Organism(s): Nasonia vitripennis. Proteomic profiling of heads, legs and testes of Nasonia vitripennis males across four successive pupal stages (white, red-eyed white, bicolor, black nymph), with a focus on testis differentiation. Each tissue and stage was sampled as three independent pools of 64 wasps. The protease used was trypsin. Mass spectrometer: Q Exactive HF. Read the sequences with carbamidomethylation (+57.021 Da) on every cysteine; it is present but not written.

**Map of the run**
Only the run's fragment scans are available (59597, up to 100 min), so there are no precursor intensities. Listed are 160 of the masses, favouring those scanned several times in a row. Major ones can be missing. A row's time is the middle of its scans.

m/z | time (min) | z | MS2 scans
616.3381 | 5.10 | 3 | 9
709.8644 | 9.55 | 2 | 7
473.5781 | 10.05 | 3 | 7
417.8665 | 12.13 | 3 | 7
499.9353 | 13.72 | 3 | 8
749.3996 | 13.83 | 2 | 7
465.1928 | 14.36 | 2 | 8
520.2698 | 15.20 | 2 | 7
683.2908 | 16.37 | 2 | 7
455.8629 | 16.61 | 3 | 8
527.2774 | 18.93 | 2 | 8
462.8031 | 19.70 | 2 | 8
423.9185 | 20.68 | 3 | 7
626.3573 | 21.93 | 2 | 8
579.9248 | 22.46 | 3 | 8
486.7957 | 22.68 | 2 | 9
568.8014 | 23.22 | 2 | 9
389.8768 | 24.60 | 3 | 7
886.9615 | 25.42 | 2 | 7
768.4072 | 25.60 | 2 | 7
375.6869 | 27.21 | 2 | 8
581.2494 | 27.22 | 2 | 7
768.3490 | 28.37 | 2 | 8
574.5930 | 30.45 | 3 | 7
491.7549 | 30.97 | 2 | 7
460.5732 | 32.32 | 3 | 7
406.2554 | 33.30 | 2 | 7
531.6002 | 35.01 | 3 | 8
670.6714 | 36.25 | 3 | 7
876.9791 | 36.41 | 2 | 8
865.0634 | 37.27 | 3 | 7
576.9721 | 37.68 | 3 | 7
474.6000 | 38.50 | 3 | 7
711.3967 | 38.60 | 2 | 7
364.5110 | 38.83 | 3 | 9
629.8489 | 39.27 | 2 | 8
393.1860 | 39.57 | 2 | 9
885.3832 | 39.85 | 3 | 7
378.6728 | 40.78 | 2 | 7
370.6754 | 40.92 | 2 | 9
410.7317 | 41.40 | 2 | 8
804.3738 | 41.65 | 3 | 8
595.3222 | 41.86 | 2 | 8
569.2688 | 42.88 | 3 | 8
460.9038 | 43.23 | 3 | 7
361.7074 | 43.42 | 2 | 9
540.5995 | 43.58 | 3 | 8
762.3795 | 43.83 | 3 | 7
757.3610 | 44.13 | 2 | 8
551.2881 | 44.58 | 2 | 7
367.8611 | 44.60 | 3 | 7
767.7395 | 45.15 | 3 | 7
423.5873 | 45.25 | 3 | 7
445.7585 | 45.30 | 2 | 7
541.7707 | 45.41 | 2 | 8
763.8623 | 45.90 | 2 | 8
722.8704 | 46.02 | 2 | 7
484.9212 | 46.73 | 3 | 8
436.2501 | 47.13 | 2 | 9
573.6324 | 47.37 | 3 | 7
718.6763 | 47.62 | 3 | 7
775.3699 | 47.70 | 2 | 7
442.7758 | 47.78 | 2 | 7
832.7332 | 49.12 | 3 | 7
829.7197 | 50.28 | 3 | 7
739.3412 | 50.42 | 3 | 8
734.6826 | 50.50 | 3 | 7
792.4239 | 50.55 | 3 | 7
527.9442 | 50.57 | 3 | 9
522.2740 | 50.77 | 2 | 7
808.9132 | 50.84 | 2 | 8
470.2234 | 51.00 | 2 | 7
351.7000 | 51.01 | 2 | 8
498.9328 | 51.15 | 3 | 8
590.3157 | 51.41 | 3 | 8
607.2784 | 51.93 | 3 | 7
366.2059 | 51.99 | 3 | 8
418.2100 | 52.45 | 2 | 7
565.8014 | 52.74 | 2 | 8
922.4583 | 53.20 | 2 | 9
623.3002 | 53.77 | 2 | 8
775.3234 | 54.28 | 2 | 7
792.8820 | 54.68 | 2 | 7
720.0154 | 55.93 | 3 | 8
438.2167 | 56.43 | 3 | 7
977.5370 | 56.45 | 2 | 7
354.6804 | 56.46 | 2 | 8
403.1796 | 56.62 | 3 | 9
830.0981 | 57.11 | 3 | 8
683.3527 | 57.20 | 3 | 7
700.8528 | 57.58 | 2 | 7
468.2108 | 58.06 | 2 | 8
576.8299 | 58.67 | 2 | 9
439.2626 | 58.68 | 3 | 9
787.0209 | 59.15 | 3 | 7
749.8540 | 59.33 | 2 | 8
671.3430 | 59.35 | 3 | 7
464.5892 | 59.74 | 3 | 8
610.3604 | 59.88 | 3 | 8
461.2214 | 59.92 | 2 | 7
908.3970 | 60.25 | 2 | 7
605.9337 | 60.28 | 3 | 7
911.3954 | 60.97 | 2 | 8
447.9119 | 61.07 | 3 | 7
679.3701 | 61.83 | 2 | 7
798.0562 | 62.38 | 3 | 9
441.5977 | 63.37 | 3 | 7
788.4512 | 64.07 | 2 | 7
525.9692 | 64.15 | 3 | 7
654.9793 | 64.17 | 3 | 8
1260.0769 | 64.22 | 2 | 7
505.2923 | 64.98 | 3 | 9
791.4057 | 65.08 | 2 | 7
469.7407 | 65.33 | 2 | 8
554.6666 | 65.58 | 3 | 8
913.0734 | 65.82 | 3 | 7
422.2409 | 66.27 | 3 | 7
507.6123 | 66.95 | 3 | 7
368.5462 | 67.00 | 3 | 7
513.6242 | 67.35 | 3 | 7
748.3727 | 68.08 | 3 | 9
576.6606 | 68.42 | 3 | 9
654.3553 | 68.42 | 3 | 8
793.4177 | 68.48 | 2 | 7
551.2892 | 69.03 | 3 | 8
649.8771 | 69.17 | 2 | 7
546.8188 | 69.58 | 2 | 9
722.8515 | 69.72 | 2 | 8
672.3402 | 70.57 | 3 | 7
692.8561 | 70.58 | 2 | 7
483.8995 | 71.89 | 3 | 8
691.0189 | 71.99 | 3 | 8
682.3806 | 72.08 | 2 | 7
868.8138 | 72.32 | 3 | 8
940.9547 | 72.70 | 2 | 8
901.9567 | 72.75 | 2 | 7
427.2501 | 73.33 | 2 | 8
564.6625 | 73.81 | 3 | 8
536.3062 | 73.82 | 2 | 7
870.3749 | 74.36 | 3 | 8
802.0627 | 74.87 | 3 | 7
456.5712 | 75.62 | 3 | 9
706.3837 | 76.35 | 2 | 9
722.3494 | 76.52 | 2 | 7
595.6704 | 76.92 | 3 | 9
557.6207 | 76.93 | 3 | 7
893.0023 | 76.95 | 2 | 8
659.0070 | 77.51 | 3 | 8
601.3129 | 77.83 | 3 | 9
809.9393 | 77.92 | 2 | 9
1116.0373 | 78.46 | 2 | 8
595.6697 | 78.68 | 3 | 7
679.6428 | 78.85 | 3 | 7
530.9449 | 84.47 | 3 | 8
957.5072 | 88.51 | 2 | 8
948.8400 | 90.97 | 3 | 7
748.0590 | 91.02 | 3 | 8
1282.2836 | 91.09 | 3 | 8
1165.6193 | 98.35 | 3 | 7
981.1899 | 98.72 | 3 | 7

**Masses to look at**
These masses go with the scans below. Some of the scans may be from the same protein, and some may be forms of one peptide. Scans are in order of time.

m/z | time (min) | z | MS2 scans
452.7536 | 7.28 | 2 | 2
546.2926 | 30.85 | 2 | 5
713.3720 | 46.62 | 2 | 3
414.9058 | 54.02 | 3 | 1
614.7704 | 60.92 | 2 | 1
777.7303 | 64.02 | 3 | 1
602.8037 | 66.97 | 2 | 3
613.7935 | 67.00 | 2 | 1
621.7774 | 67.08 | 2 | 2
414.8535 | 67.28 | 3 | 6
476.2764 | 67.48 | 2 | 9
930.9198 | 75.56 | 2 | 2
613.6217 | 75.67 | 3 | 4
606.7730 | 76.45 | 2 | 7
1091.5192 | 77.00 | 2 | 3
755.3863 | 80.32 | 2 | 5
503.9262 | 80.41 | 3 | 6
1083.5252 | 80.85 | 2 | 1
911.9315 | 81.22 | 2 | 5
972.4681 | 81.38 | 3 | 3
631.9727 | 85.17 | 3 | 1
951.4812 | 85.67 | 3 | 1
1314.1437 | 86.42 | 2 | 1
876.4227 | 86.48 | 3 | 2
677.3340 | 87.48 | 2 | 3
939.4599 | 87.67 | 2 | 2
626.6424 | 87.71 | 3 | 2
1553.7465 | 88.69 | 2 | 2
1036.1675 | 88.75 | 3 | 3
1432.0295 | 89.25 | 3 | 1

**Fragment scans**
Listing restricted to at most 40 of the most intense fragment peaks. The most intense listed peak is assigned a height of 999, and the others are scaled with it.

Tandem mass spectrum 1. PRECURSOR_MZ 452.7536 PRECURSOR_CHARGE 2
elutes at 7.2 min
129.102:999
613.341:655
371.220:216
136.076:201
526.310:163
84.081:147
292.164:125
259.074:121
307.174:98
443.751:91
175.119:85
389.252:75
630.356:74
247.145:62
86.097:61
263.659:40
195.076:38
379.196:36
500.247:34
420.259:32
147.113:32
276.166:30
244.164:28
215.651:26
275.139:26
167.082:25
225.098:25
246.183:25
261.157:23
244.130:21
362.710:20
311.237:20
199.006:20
Candidates, best first:
#1 YKSHLTR 0.99
Annotation:
175.119 → y1
276.166 → y2
389.252 → y3
526.310 → y4
263.659 → y4 2+
613.341 → y5
307.174 → y5 2+
371.220 → y6 2+
292.164 → b2
379.196 → b3
362.710 → y6-NH3 2+
275.139 → b2-NH3
443.751 → precursor-H2O 2+
225.098 → internal SH
84.081 → imm K-NH3
86.097 → imm L/I
136.076 → imm Y

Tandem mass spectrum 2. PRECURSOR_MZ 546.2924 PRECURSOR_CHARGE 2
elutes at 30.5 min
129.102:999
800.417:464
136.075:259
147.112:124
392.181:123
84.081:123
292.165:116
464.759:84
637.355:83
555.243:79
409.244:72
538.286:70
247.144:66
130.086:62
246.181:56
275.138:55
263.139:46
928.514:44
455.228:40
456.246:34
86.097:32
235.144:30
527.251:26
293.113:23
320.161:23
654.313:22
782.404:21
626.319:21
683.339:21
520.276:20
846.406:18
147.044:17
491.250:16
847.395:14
Candidates, best first:
#1 YKYVEYVK 0.99
Annotation:
147.112 → y1
246.181 → y2
409.244 → y3
538.286 → y4
637.355 → y5
800.417 → y6
928.514 → y7
464.759 → y7 2+
292.165 → b2
455.228 → b3
683.339 → b5
846.406 → b6
129.102 → y1-H2O
130.086 → y1-NH3
520.276 → y4-H2O
782.404 → y6-H2O
456.246 → y7-NH3 2+
275.138 → b2-NH3
235.144 → internal YV-CO
263.139 → internal YV
293.113 → internal EY
392.181 → internal YVE
491.250 → internal VEYV
555.243 → internal YVEY
84.081 → imm K-NH3
136.075 → imm Y

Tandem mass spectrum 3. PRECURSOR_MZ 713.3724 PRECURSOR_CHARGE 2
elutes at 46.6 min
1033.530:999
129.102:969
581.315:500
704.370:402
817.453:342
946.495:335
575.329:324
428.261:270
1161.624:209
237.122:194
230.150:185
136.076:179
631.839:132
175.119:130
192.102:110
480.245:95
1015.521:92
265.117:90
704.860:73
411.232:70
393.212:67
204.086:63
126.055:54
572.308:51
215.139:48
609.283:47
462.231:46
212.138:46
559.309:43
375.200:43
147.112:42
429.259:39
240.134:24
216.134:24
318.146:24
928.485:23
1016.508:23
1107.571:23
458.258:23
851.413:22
Candidates, best first:
#1 YTKSELEFPGVR 0.99
Annotation:
175.119 → y1
428.261 → y4
575.329 → y5
704.370 → y6
817.453 → y7
946.495 → y8
1033.530 → y9
1161.624 → y10
581.315 → y10 2+
631.839 → y11 2+
265.117 → b2
393.212 → b3
480.245 → b4
609.283 → b5
851.413 → b7
411.232 → y4-NH3
928.485 → y8-H2O
1015.521 → y9-H2O
1016.508 → y9-NH3
572.308 → y10-H2O 2+
375.200 → b3-H2O
462.231 → b4-H2O
237.122 → a2
704.860 → precursor-NH3 2+
212.138 → internal TK-H2O
216.134 → internal KS
230.150 → internal TK
458.258 → internal KSEL
136.076 → imm Y

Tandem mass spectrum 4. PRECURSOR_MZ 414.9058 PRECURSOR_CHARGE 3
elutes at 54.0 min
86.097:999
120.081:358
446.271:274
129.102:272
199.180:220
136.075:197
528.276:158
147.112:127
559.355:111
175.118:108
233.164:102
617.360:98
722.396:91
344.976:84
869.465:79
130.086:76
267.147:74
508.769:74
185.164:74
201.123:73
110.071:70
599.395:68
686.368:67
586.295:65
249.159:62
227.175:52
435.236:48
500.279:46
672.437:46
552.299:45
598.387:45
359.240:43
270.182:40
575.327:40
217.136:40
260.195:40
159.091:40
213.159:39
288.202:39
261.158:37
Candidates, best first:
#1 ILFFFHKYK 0.99
Annotation:
147.112 → y1
575.327 → y4
722.396 → y5
869.465 → y6
435.236 → y6 2+
508.769 → y7 2+
227.175 → b2
129.102 → y1-H2O
130.086 → y1-NH3
199.180 → a2
233.164 → internal LF-CO
261.158 → internal LF
86.097 → imm L/I
110.071 → imm H
120.081 → imm F
136.075 → imm Y
Probably mixed in: GVLLAISR (2+, m/z 414.77): y1 175.118, b3 270.182, y4 446.271, y5 559.355, y6 672.437

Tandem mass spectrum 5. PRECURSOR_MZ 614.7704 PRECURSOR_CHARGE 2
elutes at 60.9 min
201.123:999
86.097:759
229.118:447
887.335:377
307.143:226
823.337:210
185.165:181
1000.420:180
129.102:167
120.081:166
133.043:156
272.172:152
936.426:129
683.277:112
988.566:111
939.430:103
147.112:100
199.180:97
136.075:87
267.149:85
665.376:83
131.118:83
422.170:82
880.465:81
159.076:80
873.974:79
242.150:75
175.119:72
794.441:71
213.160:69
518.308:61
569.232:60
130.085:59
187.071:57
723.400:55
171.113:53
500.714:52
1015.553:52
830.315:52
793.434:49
Candidates, best first:
#1 DILGM(ox)NFDCK 0.99
Annotation:
147.112 → y1
307.143 → y2
422.170 → y3
569.232 → y4
683.277 → y5
830.315 → y6
887.335 → y7
1000.420 → y8
500.714 → y8 2+
229.118 → b2
129.102 → y1-H2O
130.085 → y1-NH3
823.337 → y7-CH4SO
936.426 → y8-CH4SO
201.123 → a2
171.113 → internal LG
86.097 → imm L/I
120.081 → imm F
133.043 → imm C(cam)
Probably mixed in: DACSQFFVPR (2+, m/z 613.78): y1 175.119, b2 187.071, y2 272.172, y4 518.308, y5 665.376, y6 793.434, y7 880.465

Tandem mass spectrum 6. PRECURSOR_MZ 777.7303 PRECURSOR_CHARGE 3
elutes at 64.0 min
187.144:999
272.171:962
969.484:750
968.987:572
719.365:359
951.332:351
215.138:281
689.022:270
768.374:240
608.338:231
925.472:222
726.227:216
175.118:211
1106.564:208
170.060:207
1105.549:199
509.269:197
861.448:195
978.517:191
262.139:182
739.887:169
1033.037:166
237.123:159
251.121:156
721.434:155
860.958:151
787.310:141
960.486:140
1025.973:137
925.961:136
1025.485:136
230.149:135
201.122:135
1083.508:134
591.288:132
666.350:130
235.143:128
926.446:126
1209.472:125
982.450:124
Candidates, best first:
#1 YTKSELEFPGVRFEGVEVDK picked at isotope +2 0.90
Annotation:
262.139 → y2
666.350 → y12 2+
739.887 → y13 2+
860.958 → y15 2+
925.472 → y16 2+
968.987 → y17 2+
1033.037 → y18 2+
689.022 → y18 3+
960.486 → y17-NH3 2+
237.123 → a2
969.484 → y17 2+ iso1

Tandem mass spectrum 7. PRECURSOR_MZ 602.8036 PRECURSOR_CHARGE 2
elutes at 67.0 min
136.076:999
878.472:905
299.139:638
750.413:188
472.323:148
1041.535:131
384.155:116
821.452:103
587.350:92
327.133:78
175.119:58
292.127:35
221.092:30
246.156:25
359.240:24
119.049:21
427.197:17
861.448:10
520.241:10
Candidates, best first:
#1 YYGAYDLLAR 0.99
Annotation:
175.119 → y1
246.156 → y2
359.240 → y3
472.323 → y4
587.350 → y5
750.413 → y6
821.452 → y7
878.472 → y8
1041.535 → y9
327.133 → b2
384.155 → b3
861.448 → y8-NH3
299.139 → a2
221.092 → internal YG
292.127 → internal YGA
136.076 → imm Y

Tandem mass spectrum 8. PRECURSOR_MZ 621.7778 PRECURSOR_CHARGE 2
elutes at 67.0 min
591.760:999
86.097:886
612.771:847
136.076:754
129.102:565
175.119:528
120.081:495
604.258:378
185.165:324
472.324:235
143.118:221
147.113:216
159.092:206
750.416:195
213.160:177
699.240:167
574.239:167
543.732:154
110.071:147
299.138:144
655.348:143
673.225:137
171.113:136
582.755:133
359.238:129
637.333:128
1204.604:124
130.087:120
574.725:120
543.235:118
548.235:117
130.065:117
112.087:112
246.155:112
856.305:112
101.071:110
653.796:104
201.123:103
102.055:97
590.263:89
Candidates, best first:
#1 YYGAYDLLAR, carrying a calcium ion in place of two protons (+37.947 Da) at an undetermined site 0.40
Annotation:
175.119 → y1
246.155 → y2
359.238 → y3
472.324 → y4
299.138 → a2
612.771 → precursor-H2O 2+
86.097 → imm L/I
112.087 → imm R-NH3
136.076 → imm Y

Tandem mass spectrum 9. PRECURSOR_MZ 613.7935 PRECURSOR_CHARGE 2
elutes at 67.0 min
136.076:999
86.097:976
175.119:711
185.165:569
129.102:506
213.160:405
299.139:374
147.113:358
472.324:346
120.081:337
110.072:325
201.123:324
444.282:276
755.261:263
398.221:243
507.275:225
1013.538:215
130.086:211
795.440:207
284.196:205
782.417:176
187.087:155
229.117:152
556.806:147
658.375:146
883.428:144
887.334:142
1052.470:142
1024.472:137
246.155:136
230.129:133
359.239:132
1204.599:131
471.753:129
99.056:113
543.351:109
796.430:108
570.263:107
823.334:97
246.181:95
Candidates, best first:
#1 YYGAYDLLAR with a sodium ion in place of a proton (+21.982 Da) (unlocalised) 0.40
Annotation:
175.119 → y1
246.155 → y2
359.239 → y3
472.324 → y4
755.261 → b6
1052.470 → b9
883.428 → y8-NH3
299.139 → a2
1024.472 → a9
86.097 → imm L/I
136.076 → imm Y

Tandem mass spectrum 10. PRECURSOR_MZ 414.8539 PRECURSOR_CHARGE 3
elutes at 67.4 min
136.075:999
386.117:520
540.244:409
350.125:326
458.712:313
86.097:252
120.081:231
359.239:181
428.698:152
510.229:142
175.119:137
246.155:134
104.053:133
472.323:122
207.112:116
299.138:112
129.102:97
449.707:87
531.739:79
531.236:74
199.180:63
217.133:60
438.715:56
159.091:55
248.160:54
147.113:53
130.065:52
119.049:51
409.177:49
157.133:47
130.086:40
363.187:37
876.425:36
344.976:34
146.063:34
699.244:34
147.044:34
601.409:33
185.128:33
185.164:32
Relative to scan 7, this peptide measures about 37.95 Da heavier. The peaks in common include scan 7's y1, y2, y3 and y4.
Candidates, best first:
#1 YYGAYDLLAR and a calcium ion in place of two protons (+37.947 Da), position not fixed by the fragments 0.90
Annotation:
175.119 → y1
246.155 → y2
359.239 → y3
472.323 → y4
458.712 → y8 2+
540.244 → y9 2+
449.707 → y8-H2O 2+
531.236 → y9-H2O 2+
299.138 → a2
409.177 → precursor-NH3 3+
157.133 → internal LA-CO
185.128 → internal LA
86.097 → imm L/I
136.075 → imm Y
531.739 → y9-H2O 2+ iso1

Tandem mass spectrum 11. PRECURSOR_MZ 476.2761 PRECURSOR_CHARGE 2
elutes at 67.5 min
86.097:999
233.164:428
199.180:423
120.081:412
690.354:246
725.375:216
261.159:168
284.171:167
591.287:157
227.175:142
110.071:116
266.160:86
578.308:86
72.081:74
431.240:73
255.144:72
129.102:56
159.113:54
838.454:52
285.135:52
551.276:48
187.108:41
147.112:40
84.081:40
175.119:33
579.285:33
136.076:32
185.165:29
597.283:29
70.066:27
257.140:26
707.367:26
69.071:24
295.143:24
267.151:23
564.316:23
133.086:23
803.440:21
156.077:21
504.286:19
Relative to scan 4, the neutral mass is about 291.16 Da lighter. Recurring here: that scan's b2 and y1. Shifted by that mass: that scan's y4 to 284.171 (y2 here), y5 to 431.240 (y3 here), y6 to 578.308 (y4 here).
Candidates, best first:
#1 ILFFFHK 0.99
Annotation:
147.112 → y1
284.171 → y2
431.240 → y3
578.308 → y4
725.375 → y5
838.454 → y6
227.175 → b2
129.102 → y1-H2O
266.160 → y2-H2O
199.180 → a2
233.164 → internal LF-CO
257.140 → internal FH-CO
261.159 → internal LF
285.135 → internal FH
295.143 → internal FF
84.081 → imm K-NH3
86.097 → imm L/I
110.071 → imm H
120.081 → imm F

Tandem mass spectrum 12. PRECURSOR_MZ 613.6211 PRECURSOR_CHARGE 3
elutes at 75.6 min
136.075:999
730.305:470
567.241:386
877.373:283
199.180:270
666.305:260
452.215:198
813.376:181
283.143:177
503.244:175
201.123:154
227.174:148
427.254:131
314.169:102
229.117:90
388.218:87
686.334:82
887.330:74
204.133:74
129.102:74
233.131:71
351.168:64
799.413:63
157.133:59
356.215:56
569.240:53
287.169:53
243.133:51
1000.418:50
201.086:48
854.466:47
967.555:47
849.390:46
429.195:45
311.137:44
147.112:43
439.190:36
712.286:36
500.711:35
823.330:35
Candidates, best first:
#1 ILEAIDSGYFYDTM(ox)GK 0.99
Annotation:
147.112 → y1
204.133 → y2
351.168 → y3
452.215 → y4
567.241 → y5
730.305 → y6
877.373 → y7
439.190 → y7 2+
227.174 → b2
356.215 → b3
427.254 → b4
799.413 → b8
129.102 → y1-H2O
287.169 → y3-CH4SO
388.218 → y4-CH4SO
503.244 → y5-CH4SO
666.305 → y6-CH4SO
712.286 → y6-H2O
813.376 → y7-CH4SO
199.180 → a2
201.086 → internal EA
201.123 → internal ID-CO
229.117 → internal ID
243.133 → internal LE
283.143 → internal YF-CO
311.137 → internal YF
314.169 → internal LEA
429.195 → internal EAID
136.075 → imm Y

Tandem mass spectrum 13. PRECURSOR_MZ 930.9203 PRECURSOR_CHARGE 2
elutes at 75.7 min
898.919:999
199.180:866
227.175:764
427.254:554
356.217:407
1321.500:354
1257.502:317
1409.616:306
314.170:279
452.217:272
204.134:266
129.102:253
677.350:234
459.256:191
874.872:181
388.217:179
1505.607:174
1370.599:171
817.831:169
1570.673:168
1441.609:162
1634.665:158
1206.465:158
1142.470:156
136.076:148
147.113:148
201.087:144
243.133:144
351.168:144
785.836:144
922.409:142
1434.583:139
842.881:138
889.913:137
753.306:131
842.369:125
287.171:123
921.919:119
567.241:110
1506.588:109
Relative to scan 12, this peptide measures about 21.98 Da heavier. Shared peaks include that scan's b2, b3, b4, y1, y2, y3, y4 and y5.
Candidates, best first:
#1 ILEAIDSGYFYDTM(ox)GK with a sodium ion in place of a proton (+21.982 Da); the site is not settled 0.90
Annotation:
147.113 → y1
204.134 → y2
351.168 → y3
452.217 → y4
567.241 → y5
1321.500 → y11
1434.583 → y12
1505.607 → y13
753.306 → y13 2+
1634.665 → y14
817.831 → y14 2+
227.175 → b2
356.217 → b3
427.254 → b4
677.350 → b6
1409.616 → b12
129.102 → y1-H2O
287.171 → y3-CH4SO
388.217 → y4-CH4SO
1257.502 → y11-CH4SO
1570.673 → y14-CH4SO
785.836 → y14-CH4SO 2+
199.180 → a2
898.919 → precursor-CH4SO 2+
921.919 → precursor-H2O 2+
922.409 → precursor-NH3 2+
201.087 → internal EA
243.133 → internal LE
314.170 → internal LEA
136.076 → imm Y

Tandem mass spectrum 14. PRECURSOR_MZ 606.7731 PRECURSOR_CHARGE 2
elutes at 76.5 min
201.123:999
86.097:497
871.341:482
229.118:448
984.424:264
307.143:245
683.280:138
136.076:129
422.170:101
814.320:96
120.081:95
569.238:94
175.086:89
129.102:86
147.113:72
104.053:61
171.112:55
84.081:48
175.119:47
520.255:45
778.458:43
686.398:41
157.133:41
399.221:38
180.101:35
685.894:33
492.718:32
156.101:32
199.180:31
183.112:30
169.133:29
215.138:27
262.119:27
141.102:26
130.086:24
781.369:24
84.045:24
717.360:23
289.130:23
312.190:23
Relative to scan 5, this peptide measures about 15.99 Da lighter. Shared peaks include scan 5's b2, y1, y2, y3, y4 and y5. Shifted by that mass, divided by the ion's charge: that scan's y6 to 814.320, y7 to 871.341, y8 to 984.424, y8 2+ to 492.718.
Candidates, best first:
#1 DILGMNFDCK 0.99
Annotation:
147.113 → y1
307.143 → y2
422.170 → y3
569.238 → y4
683.280 → y5
814.320 → y6
871.341 → y7
984.424 → y8
492.718 → y8 2+
229.118 → b2
399.221 → b4
129.102 → y1-H2O
130.086 → y1-NH3
289.130 → y2-H2O
201.123 → a2
171.112 → internal LG
262.119 → internal NF
84.081 → imm K-NH3
86.097 → imm L/I
104.053 → imm M
120.081 → imm F

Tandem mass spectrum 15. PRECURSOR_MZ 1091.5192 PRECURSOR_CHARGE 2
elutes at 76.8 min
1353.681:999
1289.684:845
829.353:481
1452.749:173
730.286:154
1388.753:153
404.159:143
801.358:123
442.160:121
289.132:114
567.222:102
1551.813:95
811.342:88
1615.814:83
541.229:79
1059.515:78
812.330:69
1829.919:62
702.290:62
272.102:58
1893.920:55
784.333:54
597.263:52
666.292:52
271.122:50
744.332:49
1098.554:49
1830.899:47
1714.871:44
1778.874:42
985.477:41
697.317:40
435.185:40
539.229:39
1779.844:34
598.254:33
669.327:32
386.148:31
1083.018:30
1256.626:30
Candidates, best first:
#1 CKDYYVPSALQLFSTSM(ox)R 0.99
Annotation:
597.263 → y5
744.332 → y6
985.477 → y8
1098.554 → y9
1256.626 → y11
1353.681 → y12
1452.749 → y13
1615.814 → y14
1778.874 → y15
1893.920 → y16
289.132 → b2
404.159 → b3
567.222 → b4
730.286 → b5
829.353 → b6
1289.684 → y12-CH4SO
1388.753 → y13-CH4SO
1551.813 → y14-CH4SO
1714.871 → y15-CH4SO
271.122 → b2-H2O
272.102 → b2-NH3
386.148 → b3-H2O
811.342 → b6-H2O
812.330 → b6-NH3
539.229 → a4
702.290 → a5
801.358 → a6
1059.515 → precursor-CH4SO 2+
442.160 → internal DYY
541.229 → internal DYYV

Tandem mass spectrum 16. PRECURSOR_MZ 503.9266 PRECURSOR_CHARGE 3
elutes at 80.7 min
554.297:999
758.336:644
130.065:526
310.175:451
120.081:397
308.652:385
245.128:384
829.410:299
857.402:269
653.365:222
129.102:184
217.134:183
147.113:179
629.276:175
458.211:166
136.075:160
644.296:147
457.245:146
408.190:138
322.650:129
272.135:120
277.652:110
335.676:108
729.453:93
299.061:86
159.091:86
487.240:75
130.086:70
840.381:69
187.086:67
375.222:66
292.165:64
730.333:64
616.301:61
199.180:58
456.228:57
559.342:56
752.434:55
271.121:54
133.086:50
Candidates, best first:
#1 RDWWNVVPFYK 0.99
Annotation:
147.113 → y1
310.175 → y2
457.245 → y3
554.297 → y4
277.652 → y4 2+
653.365 → y5
752.434 → y6
272.135 → b2
458.211 → b3
644.296 → b4
322.650 → b4 2+
758.336 → b5
857.402 → b6
129.102 → y1-H2O
130.086 → y1-NH3
292.165 → y2-H2O
840.381 → b6-NH3
616.301 → a4
829.410 → a6
217.134 → internal PF-CO
245.128 → internal PF
408.190 → internal PFY
120.081 → imm F
136.075 → imm Y
159.091 → imm W

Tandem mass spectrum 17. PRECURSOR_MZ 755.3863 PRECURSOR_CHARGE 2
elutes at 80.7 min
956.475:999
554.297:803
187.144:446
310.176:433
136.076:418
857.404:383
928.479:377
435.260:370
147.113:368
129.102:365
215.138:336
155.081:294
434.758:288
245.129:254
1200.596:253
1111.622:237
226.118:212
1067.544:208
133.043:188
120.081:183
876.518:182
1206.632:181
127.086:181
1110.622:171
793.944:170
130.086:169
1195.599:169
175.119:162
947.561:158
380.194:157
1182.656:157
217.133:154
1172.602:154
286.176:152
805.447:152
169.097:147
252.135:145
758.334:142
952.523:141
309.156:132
Same neutral mass as scan 16, at another charge and at about the same time. Recurring here: scan 16's b5, b6, y1, y2 and y4.
Candidates, best first:
#1 RDWWNVVPFYK 0.99
Annotation:
147.113 → y1
310.176 → y2
554.297 → y4
758.334 → b5
857.404 → b6
956.475 → b7
1200.596 → b9
129.102 → y1-H2O
130.086 → y1-NH3
928.479 → a7
1172.602 → a9
120.081 → imm F
136.076 → imm Y
Probably mixed in: GPATAYAFGLAIVEK (2+, m/z 754.41): b2 155.081, b3 226.118, y8 876.518, y9 947.561, y10 1110.622

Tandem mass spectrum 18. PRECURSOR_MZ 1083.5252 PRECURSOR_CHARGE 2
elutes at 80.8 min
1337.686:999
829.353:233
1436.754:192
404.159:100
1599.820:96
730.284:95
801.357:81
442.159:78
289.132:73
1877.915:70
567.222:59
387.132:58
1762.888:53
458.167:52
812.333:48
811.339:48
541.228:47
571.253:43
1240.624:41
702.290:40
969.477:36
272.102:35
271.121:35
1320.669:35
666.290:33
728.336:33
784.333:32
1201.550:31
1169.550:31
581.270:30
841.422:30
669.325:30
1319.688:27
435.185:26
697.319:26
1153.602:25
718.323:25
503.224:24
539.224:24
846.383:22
Compared with scan 15, this peptide measures about 15.99 Da lighter. The peaks in common include that scan's b2, b3, b4, b5 and b6. Moved by the same mass: scan 15's y5 to 581.270, y6 to 728.336, y8 to 969.477, y11 to 1240.624, y12 to 1337.686.
Candidates, best first:
#1 CKDYYVPSALQLFSTSMR 0.99
Annotation:
581.270 → y5
728.336 → y6
841.422 → y7
969.477 → y8
1153.602 → y10
1240.624 → y11
1337.686 → y12
1436.754 → y13
1599.820 → y14
1762.888 → y15
1877.915 → y16
289.132 → b2
404.159 → b3
567.222 → b4
730.284 → b5
829.353 → b6
1320.669 → y12-NH3
271.121 → b2-H2O
272.102 → b2-NH3
387.132 → b3-NH3
811.339 → b6-H2O
812.333 → b6-NH3
539.224 → a4
702.290 → a5
801.357 → a6
442.159 → internal DYY
541.228 → internal DYYV
Probably mixed in: CPEALFQPSFLGMEACGIHETTYNSIM(ox)K (3+, m/z 1083.16): b4 458.167, b5 571.253, b6 718.323, b7 846.383

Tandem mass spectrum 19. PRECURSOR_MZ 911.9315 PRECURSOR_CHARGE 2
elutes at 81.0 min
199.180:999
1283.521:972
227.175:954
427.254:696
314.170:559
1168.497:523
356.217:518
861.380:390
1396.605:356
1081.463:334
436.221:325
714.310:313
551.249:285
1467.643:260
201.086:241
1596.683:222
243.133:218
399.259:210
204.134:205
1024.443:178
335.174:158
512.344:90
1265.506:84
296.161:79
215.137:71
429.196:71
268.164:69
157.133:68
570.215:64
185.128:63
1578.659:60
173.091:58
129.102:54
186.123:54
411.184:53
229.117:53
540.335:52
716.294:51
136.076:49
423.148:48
Compared with scan 12, this peptide measures about 15.99 Da lighter. The peaks in common include that scan's b2, b3, b4 and y2. Moved by the same mass: scan 12's y3 to 335.174, y4 to 436.221, y5 to 551.249, y6 to 714.310, y7 to 861.380.
Candidates, best first:
#1 ILEAIDSGYFYDTMGK 0.99
Annotation:
204.134 → y2
335.174 → y3
436.221 → y4
551.249 → y5
714.310 → y6
861.380 → y7
1024.443 → y8
1081.463 → y9
1168.497 → y10
1283.521 → y11
1396.605 → y12
1467.643 → y13
1596.683 → y14
227.175 → b2
356.217 → b3
427.254 → b4
540.335 → b5
129.102 → y1-H2O
186.123 → y2-H2O
1265.506 → y11-H2O
199.180 → a2
399.259 → a4
512.344 → a5
157.133 → internal AI-CO
173.091 → internal EA-CO
185.128 → internal AI
201.086 → internal EA
215.137 → internal LE-CO
229.117 → internal ID
243.133 → internal LE
296.161 → internal LEA-H2O
314.170 → internal LEA
423.148 → internal DSGY
429.196 → internal EAID
136.076 → imm Y

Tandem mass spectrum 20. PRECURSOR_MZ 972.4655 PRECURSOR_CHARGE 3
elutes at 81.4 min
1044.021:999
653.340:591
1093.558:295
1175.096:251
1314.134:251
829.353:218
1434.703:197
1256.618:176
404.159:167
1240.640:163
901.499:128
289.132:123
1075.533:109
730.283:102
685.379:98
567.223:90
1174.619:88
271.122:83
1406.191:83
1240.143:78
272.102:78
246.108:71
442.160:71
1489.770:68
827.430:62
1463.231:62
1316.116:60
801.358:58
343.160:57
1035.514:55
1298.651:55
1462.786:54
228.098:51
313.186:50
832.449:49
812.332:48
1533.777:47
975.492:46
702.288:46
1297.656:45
Relative to scan 18, this peptide measures about 749.34 Da heavier. Shared peaks include scan 18's b2, b3, b4, b5 and b6.
Candidates, best first:
#1 CKDYYVPSALQLFSTSMRDPAFYR 0.90
Annotation:
653.340 → y5
1044.021 → y18 2+
1093.558 → y19 2+
1175.096 → y20 2+
1256.618 → y21 2+
1314.134 → y22 2+
289.132 → b2
404.159 → b3
567.223 → b4
730.283 → b5
829.353 → b6
1035.514 → y18-NH3 2+
271.122 → b2-H2O
272.102 → b2-NH3
812.332 → b6-NH3
702.288 → a5
801.358 → a6
313.186 → internal ALQ
442.160 → internal DYY

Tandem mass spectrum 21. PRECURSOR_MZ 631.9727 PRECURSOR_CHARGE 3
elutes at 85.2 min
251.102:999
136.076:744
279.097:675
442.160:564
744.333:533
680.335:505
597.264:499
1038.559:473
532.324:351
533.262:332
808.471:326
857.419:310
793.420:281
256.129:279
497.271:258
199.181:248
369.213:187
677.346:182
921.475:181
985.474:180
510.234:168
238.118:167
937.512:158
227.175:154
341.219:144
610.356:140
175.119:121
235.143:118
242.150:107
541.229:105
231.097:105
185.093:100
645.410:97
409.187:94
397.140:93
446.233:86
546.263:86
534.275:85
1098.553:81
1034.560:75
Compared with scan 15, this peptide measures about 288.13 Da lighter. The peaks in common include scan 15's y5, y6, y8 and y9. Moved by the same mass: that scan's b4 to 279.097 (b2 here), b5 to 442.160 (b3 here), b6 to 541.229 (b4 here).
Candidates, best first:
#1 DYYVPSALQLFSTSM(ox)R 0.99
Annotation:
175.119 → y1
409.187 → y3
510.234 → y4
597.264 → y5
744.333 → y6
857.419 → y7
985.474 → y8
1098.553 → y9
677.346 → y12 2+
279.097 → b2
442.160 → b3
541.229 → b4
446.233 → y4-CH4SO
680.335 → y6-CH4SO
793.420 → y7-CH4SO
921.475 → y8-CH4SO
1034.560 → y9-CH4SO
251.102 → a2
185.093 → internal PS
238.118 → internal PSA-H2O
242.150 → internal LQ
256.129 → internal PSA
369.213 → internal PSAL
497.271 → internal PSALQ
610.356 → internal PSALQL
136.076 → imm Y
Probably mixed in: LLTEYLPFLR (2+, m/z 632.87): b2 227.175, y4 532.324, y5 645.410, y6 808.471, y7 937.512, y8 1038.559

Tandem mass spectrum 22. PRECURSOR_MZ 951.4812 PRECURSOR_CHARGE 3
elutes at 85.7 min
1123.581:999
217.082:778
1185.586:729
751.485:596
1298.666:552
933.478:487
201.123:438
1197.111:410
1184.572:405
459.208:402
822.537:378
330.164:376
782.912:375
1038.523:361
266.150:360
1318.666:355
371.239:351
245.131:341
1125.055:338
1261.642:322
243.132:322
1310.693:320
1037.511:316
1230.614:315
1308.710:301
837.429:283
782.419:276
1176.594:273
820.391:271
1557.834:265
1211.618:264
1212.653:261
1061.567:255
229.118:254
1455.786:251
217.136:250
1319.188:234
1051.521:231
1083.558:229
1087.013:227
Candidates, best first:
#1 SELEFPGVRFEGVEVDKLFTYFDK picked at isotope +1 0.90
Annotation:
820.391 → y6
933.478 → y7
1061.567 → y8
1176.594 → y9
1123.581 → y19 2+
1197.111 → y20 2+
1261.642 → y21 2+
217.082 → b2
330.164 → b3
459.208 → b4

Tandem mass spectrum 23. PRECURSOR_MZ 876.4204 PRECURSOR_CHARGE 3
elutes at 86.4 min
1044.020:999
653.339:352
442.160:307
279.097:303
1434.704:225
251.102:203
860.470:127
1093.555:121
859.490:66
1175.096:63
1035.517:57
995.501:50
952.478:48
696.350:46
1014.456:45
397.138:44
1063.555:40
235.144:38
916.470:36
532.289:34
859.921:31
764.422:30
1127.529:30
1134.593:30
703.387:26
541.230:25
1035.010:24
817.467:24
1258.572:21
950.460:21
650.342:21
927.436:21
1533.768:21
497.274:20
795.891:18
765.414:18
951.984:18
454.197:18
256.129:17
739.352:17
Against scan 20, the neutral mass is about 288.14 Da lighter. Recurring here: that scan's y5, y18 2+, y19 2+ and y20 2+. Shifted by that mass: that scan's b5 to 442.160 (b3 here), b6 to 541.230 (b4 here).
Candidates, best first:
#1 DYYVPSALQLFSTSMRDPAFYR 0.90
Annotation:
653.339 → y5
739.352 → y12 2+
795.891 → y13 2+
859.921 → y14 2+
916.470 → y15 2+
951.984 → y16 2+
995.501 → y17 2+
1044.020 → y18 2+
1093.555 → y19 2+
1175.096 → y20 2+
279.097 → b2
442.160 → b3
541.230 → b4
1035.010 → y18-H2O 2+
1035.517 → y18-NH3 2+
251.102 → a2
256.129 → internal PSA
497.274 → internal PSALQ

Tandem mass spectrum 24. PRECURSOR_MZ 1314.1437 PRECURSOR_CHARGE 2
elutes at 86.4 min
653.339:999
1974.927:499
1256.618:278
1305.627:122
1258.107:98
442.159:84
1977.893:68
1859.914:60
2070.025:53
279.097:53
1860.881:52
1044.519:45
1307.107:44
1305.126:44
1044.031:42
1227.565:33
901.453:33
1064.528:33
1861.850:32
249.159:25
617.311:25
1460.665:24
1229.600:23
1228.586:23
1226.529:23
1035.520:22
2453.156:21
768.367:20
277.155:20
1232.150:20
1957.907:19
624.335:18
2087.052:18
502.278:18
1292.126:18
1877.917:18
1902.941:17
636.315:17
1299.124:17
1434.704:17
Same neutral mass as scan 23, in a different charge state and at about the same time. Recurring here: that scan's b2, b3, y5 and y18 2+.
Candidates, best first:
#1 DYYVPSALQLFSTSMRDPAFYR 0.90
Annotation:
653.339 → y5
768.367 → y6
1902.941 → y16
2087.052 → y18
1044.031 → y18 2+
1256.618 → y21 2+
279.097 → b2
442.159 → b3
1859.914 → b16
1974.927 → b17
2453.156 → b21
636.315 → y5-NH3
1460.665 → y12-NH3
2070.025 → y18-NH3
1035.520 → y18-NH3 2+
1957.907 → b17-NH3
1305.126 → precursor-H2O 2+
1305.627 → precursor-NH3 2+

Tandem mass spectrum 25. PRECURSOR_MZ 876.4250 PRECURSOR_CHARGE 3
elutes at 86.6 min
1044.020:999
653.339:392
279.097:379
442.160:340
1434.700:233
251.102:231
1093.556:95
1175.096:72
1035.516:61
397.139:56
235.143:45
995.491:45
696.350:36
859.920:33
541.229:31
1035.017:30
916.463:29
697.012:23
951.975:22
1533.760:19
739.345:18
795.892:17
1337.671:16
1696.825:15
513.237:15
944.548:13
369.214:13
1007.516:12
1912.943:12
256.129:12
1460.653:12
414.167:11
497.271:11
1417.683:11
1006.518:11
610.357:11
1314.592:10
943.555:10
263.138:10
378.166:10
The same precursor as scan 23 and at about the same time. The peaks in common include that scan's y13 2+, y14 2+, y15 2+, y16 2+, y17 2+, y18 2+, y19 2+ and y20 2+.
Candidates, best first:
#1 DYYVPSALQLFSTSMRDPAFYR 0.90
Annotation:
653.339 → y5
739.345 → y12 2+
795.892 → y13 2+
859.920 → y14 2+
916.463 → y15 2+
951.975 → y16 2+
995.491 → y17 2+
1044.020 → y18 2+
1093.556 → y19 2+
1175.096 → y20 2+
279.097 → b2
442.160 → b3
541.229 → b4
1460.653 → y12-NH3
1035.017 → y18-H2O 2+
1035.516 → y18-NH3 2+
251.102 → a2
414.167 → a3
513.237 → a4
235.143 → internal YV-CO
256.129 → internal PSA
263.138 → internal YV
369.214 → internal PSAL
497.271 → internal PSALQ
610.357 → internal PSALQL

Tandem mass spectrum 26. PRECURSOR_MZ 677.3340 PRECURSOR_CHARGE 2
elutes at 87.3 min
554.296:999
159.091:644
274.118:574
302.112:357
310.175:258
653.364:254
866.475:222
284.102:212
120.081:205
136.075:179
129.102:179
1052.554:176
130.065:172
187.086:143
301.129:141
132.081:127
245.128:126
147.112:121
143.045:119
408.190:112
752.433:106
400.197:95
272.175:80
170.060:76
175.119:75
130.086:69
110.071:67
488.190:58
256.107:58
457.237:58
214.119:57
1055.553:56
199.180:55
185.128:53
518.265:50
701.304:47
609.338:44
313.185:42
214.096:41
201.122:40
Relative to scan 16, this peptide measures about 156.10 Da lighter. Shared peaks include scan 16's y1, y2, y4, y5 and y6. Shifted by that mass: that scan's b3 to 302.112 (b2 here), b4 to 488.190 (b3 here), b6 to 701.304 (b5 here).
Candidates, best first:
#1 DWWNVVPFYK 0.99
Annotation:
147.112 → y1
310.175 → y2
554.296 → y4
653.364 → y5
752.433 → y6
866.475 → y7
1052.554 → y8
302.112 → b2
488.190 → b3
701.304 → b5
129.102 → y1-H2O
130.086 → y1-NH3
518.265 → y8-NH3 2+
284.102 → b2-H2O
274.118 → a2
214.119 → internal NV
245.128 → internal PF
301.129 → internal WN
313.185 → internal NVV
400.197 → internal WNV
408.190 → internal PFY
120.081 → imm F
136.075 → imm Y
159.091 → imm W

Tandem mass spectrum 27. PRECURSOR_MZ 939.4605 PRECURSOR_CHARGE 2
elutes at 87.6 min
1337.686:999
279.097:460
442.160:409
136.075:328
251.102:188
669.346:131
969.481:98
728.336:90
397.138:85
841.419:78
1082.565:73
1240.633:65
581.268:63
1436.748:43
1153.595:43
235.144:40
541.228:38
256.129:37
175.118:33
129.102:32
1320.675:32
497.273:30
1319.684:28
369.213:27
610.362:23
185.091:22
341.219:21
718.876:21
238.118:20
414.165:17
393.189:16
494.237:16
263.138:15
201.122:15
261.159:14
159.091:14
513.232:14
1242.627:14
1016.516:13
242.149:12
Against scan 21, this peptide measures about 15.99 Da lighter. The peaks in common include that scan's b2, b3, b4 and y1. Moved by the same mass: scan 21's y3 to 393.189, y4 to 494.237, y5 to 581.268, y6 to 728.336, y7 to 841.419.
Candidates, best first:
#1 DYYVPSALQLFSTSMR 0.99
Annotation:
175.118 → y1
393.189 → y3
494.237 → y4
581.268 → y5
728.336 → y6
841.419 → y7
969.481 → y8
1082.565 → y9
1153.595 → y10
1240.633 → y11
1337.686 → y12
669.346 → y12 2+
1436.748 → y13
718.876 → y13 2+
279.097 → b2
442.160 → b3
541.228 → b4
1319.684 → y12-H2O
251.102 → a2
414.165 → a3
513.232 → a4
185.091 → internal PS
235.144 → internal YV-CO
238.118 → internal PSA-H2O
242.149 → internal LQ
256.129 → internal PSA
261.159 → internal LF
263.138 → internal YV
369.213 → internal PSAL
497.273 → internal PSALQ
136.075 → imm Y

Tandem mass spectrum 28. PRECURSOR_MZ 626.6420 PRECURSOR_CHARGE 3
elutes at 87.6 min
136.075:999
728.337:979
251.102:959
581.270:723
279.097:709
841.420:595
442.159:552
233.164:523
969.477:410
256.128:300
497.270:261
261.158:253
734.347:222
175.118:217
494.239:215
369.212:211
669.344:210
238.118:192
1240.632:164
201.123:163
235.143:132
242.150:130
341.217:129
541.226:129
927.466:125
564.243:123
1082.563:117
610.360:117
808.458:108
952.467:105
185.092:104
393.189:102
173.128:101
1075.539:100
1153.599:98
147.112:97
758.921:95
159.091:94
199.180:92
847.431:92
The same neutral mass as scan 27, in a different charge state and at about the same time. Recurring here: scan 27's y5, y6, y7, y8, y9, y10, y11 and y12 2+.
Candidates, best first:
#1 DYYVPSALQLFSTSMR 0.99
Annotation:
175.118 → y1
393.189 → y3
494.239 → y4
581.270 → y5
728.337 → y6
841.420 → y7
969.477 → y8
1082.563 → y9
1153.599 → y10
1240.632 → y11
669.344 → y12 2+
279.097 → b2
442.159 → b3
541.226 → b4
564.243 → y5-NH3
251.102 → a2
185.092 → internal PS
233.164 → internal LF-CO
238.118 → internal PSA-H2O
242.150 → internal LQ
256.128 → internal PSA
261.158 → internal LF
369.212 → internal PSAL
497.270 → internal PSALQ
136.075 → imm Y

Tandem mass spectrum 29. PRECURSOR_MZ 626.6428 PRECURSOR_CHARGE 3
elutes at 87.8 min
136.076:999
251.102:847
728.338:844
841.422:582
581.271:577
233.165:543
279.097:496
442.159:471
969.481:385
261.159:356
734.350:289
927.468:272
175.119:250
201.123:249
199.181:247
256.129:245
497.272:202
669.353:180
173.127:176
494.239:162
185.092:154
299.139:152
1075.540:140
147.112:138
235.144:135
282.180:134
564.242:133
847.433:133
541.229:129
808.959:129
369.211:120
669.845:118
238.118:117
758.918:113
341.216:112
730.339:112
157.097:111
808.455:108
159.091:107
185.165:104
Same neutral mass as scan 27, in a different charge state and at about the same time. The peaks in common include that scan's b4, y1, y4, y5, y6, y7, y8 and y12 2+.
Candidates, best first:
#1 DYYVPSALQLFSTSMR 0.99
Annotation:
175.119 → y1
494.239 → y4
581.271 → y5
728.338 → y6
841.422 → y7
969.481 → y8
669.353 → y12 2+
279.097 → b2
442.159 → b3
541.229 → b4
564.242 → y5-NH3
251.102 → a2
157.097 → internal PS-CO
185.092 → internal PS
233.165 → internal LF-CO
238.118 → internal PSA-H2O
256.129 → internal PSA
261.159 → internal LF
369.211 → internal PSAL
497.272 → internal PSALQ
136.076 → imm Y

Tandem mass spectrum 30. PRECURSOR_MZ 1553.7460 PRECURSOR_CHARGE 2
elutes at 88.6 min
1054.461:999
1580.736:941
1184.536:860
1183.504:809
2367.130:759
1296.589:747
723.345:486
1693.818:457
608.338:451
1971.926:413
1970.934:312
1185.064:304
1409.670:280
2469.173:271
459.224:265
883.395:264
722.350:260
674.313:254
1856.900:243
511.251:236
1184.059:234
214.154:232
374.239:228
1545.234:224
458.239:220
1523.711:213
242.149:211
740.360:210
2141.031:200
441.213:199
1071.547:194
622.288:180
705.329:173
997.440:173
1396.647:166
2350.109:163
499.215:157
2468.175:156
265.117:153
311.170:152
Candidates, best first:
#1 QISFYTPEGLNYLGNIIEGNCDSFNIK 0.99
Annotation:
374.239 → y3
608.338 → y5
883.395 → y7
997.440 → y8
1054.461 → y9
1183.504 → y10
1296.589 → y11
1409.670 → y12
1523.711 → y13
1580.736 → y14
1693.818 → y15
1970.934 → y17
2141.031 → y19
2367.130 → y21
1184.059 → y21 2+
2468.175 → y22
242.149 → b2
740.360 → b6
2350.109 → y21-NH3
311.170 → b3-H2O
458.239 → b4-H2O
459.224 → b4-NH3
622.288 → b5-NH3
722.350 → b6-H2O
1396.647 → b12-NH3
214.154 → a2
1545.234 → precursor-NH3 2+
265.117 → internal YT
499.215 → internal SFYT
511.251 → internal ISFY
674.313 → internal PEGLNY
1971.926 → y17 iso1
2469.173 → y22 iso1

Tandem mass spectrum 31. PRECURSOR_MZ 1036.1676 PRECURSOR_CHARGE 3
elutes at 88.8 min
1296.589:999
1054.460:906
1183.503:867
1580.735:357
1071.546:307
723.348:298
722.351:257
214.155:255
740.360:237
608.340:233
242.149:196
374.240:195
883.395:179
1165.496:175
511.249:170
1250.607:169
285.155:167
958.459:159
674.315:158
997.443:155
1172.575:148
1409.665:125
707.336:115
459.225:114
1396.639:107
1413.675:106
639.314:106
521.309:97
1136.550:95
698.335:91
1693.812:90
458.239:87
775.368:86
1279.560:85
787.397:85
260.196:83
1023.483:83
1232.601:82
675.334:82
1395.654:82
Same neutral mass as scan 30, in a different charge state and at about the same time. The peaks in common include scan 30's y7, y8, y9, y10, y11, y12, y14 and y15.
Candidates, best first:
#1 QISFYTPEGLNYLGNIIEGNCDSFNIK 0.99
Annotation:
260.196 → y2
374.240 → y3
521.309 → y4
608.340 → y5
883.395 → y7
997.443 → y8
1054.460 → y9
1183.503 → y10
1296.589 → y11
1409.665 → y12
1580.735 → y14
1693.812 → y15
242.149 → b2
639.314 → b5
740.360 → b6
1023.483 → b9
1136.550 → b10
1250.607 → b11
1413.675 → b12
1165.496 → y10-H2O
1279.560 → y11-NH3
458.239 → b4-H2O
459.225 → b4-NH3
722.351 → b6-H2O
1232.601 → b11-H2O
1395.654 → b12-H2O
1396.639 → b12-NH3
214.155 → a2
285.155 → internal GLN
511.249 → internal PEGLN
674.315 → internal PEGLNY

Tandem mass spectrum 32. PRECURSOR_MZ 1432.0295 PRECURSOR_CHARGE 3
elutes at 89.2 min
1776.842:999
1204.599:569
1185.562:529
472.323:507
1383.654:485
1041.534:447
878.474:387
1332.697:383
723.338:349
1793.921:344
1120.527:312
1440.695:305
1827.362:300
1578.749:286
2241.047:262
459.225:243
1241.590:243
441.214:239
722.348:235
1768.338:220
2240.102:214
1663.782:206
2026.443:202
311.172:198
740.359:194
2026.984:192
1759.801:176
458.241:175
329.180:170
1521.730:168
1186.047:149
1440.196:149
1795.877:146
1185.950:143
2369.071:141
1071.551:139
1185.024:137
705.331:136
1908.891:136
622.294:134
Candidates, best first:
#1 QISFYTPEGLNYLGNIIEGNCDSFNIKYYGAYDLLAR picked at isotope +2 0.99
Annotation:
472.323 → y4
878.474 → y8
1041.534 → y9
1204.599 → y10
1332.697 → y11
1793.921 → y15
1120.527 → y19 2+
2369.071 → y20
1185.024 → y20 2+
1241.590 → y21 2+
1383.654 → y24 2+
1440.196 → y25 2+
1521.730 → y26 2+
1578.749 → y27 2+
1663.782 → y29 2+
1776.842 → y31 2+
1827.362 → y32 2+
1908.891 → y33 2+
329.180 → b3
740.359 → b6
1768.338 → y31-NH3 2+
311.172 → b3-H2O
458.241 → b4-H2O
459.225 → b4-NH3
622.294 → b5-NH3
722.348 → b6-H2O
723.338 → b6-NH3
1440.695 → y25 2+ iso1

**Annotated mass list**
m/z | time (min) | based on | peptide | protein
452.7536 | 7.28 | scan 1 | YKSHLTR | Uncharacterized protein (A0A7M7IX93)
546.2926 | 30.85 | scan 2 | YKYVEYVK | Uncharacterized protein (A0A7M7IX93)
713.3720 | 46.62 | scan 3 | YTKSELEFPGVR | Uncharacterized protein (A0A7M7IX93)
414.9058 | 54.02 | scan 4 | ILFFFHKYK | Uncharacterized protein (A0A7M7IX93)
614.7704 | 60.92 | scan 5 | DILGM(ox)NFDCK | Uncharacterized protein (A0A7M7IX93)
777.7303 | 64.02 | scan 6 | YTKSELEFPGVRFEGVEVDK picked at isotope +2 | Uncharacterized protein (A0A7M7IX93)
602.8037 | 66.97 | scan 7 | YYGAYDLLAR | Uncharacterized protein (A0A7M7IX93)
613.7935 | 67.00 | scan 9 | YYGAYDLLAR with a sodium ion in place of a proton (+21.982 Da) (unlocalised) (only a guess) | Uncharacterized protein (A0A7M7IX93), if the peptide is right
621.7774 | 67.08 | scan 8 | YYGAYDLLAR with a calcium ion in place of two protons (+37.947 Da); the site is not settled (only a guess) | Uncharacterized protein (A0A7M7IX93), if the peptide is right
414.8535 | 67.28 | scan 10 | YYGAYDLLAR + a calcium ion in place of two protons (+37.947 Da) (site open) | Uncharacterized protein (A0A7M7IX93)
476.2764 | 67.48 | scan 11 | ILFFFHK | Uncharacterized protein (A0A7M7IX93)
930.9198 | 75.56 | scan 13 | ILEAIDSGYFYDTM(ox)GK + a sodium ion in place of a proton (+21.982 Da) (site open) | Uncharacterized protein (A0A7M7IX93)
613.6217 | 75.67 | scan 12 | ILEAIDSGYFYDTM(ox)GK | Uncharacterized protein (A0A7M7IX93)
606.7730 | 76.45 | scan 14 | DILGMNFDCK | Uncharacterized protein (A0A7M7IX93)
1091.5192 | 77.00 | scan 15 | CKDYYVPSALQLFSTSM(ox)R | Uncharacterized protein (A0A7M7IX93)
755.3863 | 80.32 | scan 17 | RDWWNVVPFYK | Uncharacterized protein (A0A7M7IX93)
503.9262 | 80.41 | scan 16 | RDWWNVVPFYK | Uncharacterized protein (A0A7M7IX93)
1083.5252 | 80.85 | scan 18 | CKDYYVPSALQLFSTSMR | Uncharacterized protein (A0A7M7IX93)
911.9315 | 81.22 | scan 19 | ILEAIDSGYFYDTMGK | Uncharacterized protein (A0A7M7IX93)
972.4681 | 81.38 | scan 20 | CKDYYVPSALQLFSTSMRDPAFYR | Uncharacterized protein (A0A7M7IX93)
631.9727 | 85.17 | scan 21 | DYYVPSALQLFSTSM(ox)R | Uncharacterized protein (A0A7M7IX93)
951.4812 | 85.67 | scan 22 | SELEFPGVRFEGVEVDKLFTYFDK picked at isotope +1 | Uncharacterized protein (A0A7M7IX93)
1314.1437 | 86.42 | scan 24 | DYYVPSALQLFSTSMRDPAFYR | Uncharacterized protein (A0A7M7IX93)
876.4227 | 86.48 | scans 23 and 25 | DYYVPSALQLFSTSMRDPAFYR | Uncharacterized protein (A0A7M7IX93)
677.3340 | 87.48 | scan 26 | DWWNVVPFYK | Uncharacterized protein (A0A7M7IX93)
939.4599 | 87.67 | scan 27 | DYYVPSALQLFSTSMR | Uncharacterized protein (A0A7M7IX93)
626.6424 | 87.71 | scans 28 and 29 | DYYVPSALQLFSTSMR | Uncharacterized protein (A0A7M7IX93)
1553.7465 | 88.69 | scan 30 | QISFYTPEGLNYLGNIIEGNCDSFNIK | Uncharacterized protein (A0A7M7IX93)
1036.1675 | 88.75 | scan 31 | QISFYTPEGLNYLGNIIEGNCDSFNIK | Uncharacterized protein (A0A7M7IX93)
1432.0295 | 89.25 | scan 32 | QISFYTPEGLNYLGNIIEGNCDSFNIKYYGAYDLLAR picked at isotope +2 | Uncharacterized protein (A0A7M7IX93)

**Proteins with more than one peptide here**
- Scans 1, 2, 3, 4, 5, 6, 7, 10, 11, 12, 13, 14, 15, 16, 17, 18, 19, 20, 21, 22, 23, 24, 25, 26, 27, 28, 29, 30, 31 and 32: 18 peptides of Uncharacterized protein (A0A7M7IX93). These scans cover residues 322-340, 346-432 and 437-477 of its 698 residues. Scans 8 and 9 may belong here too.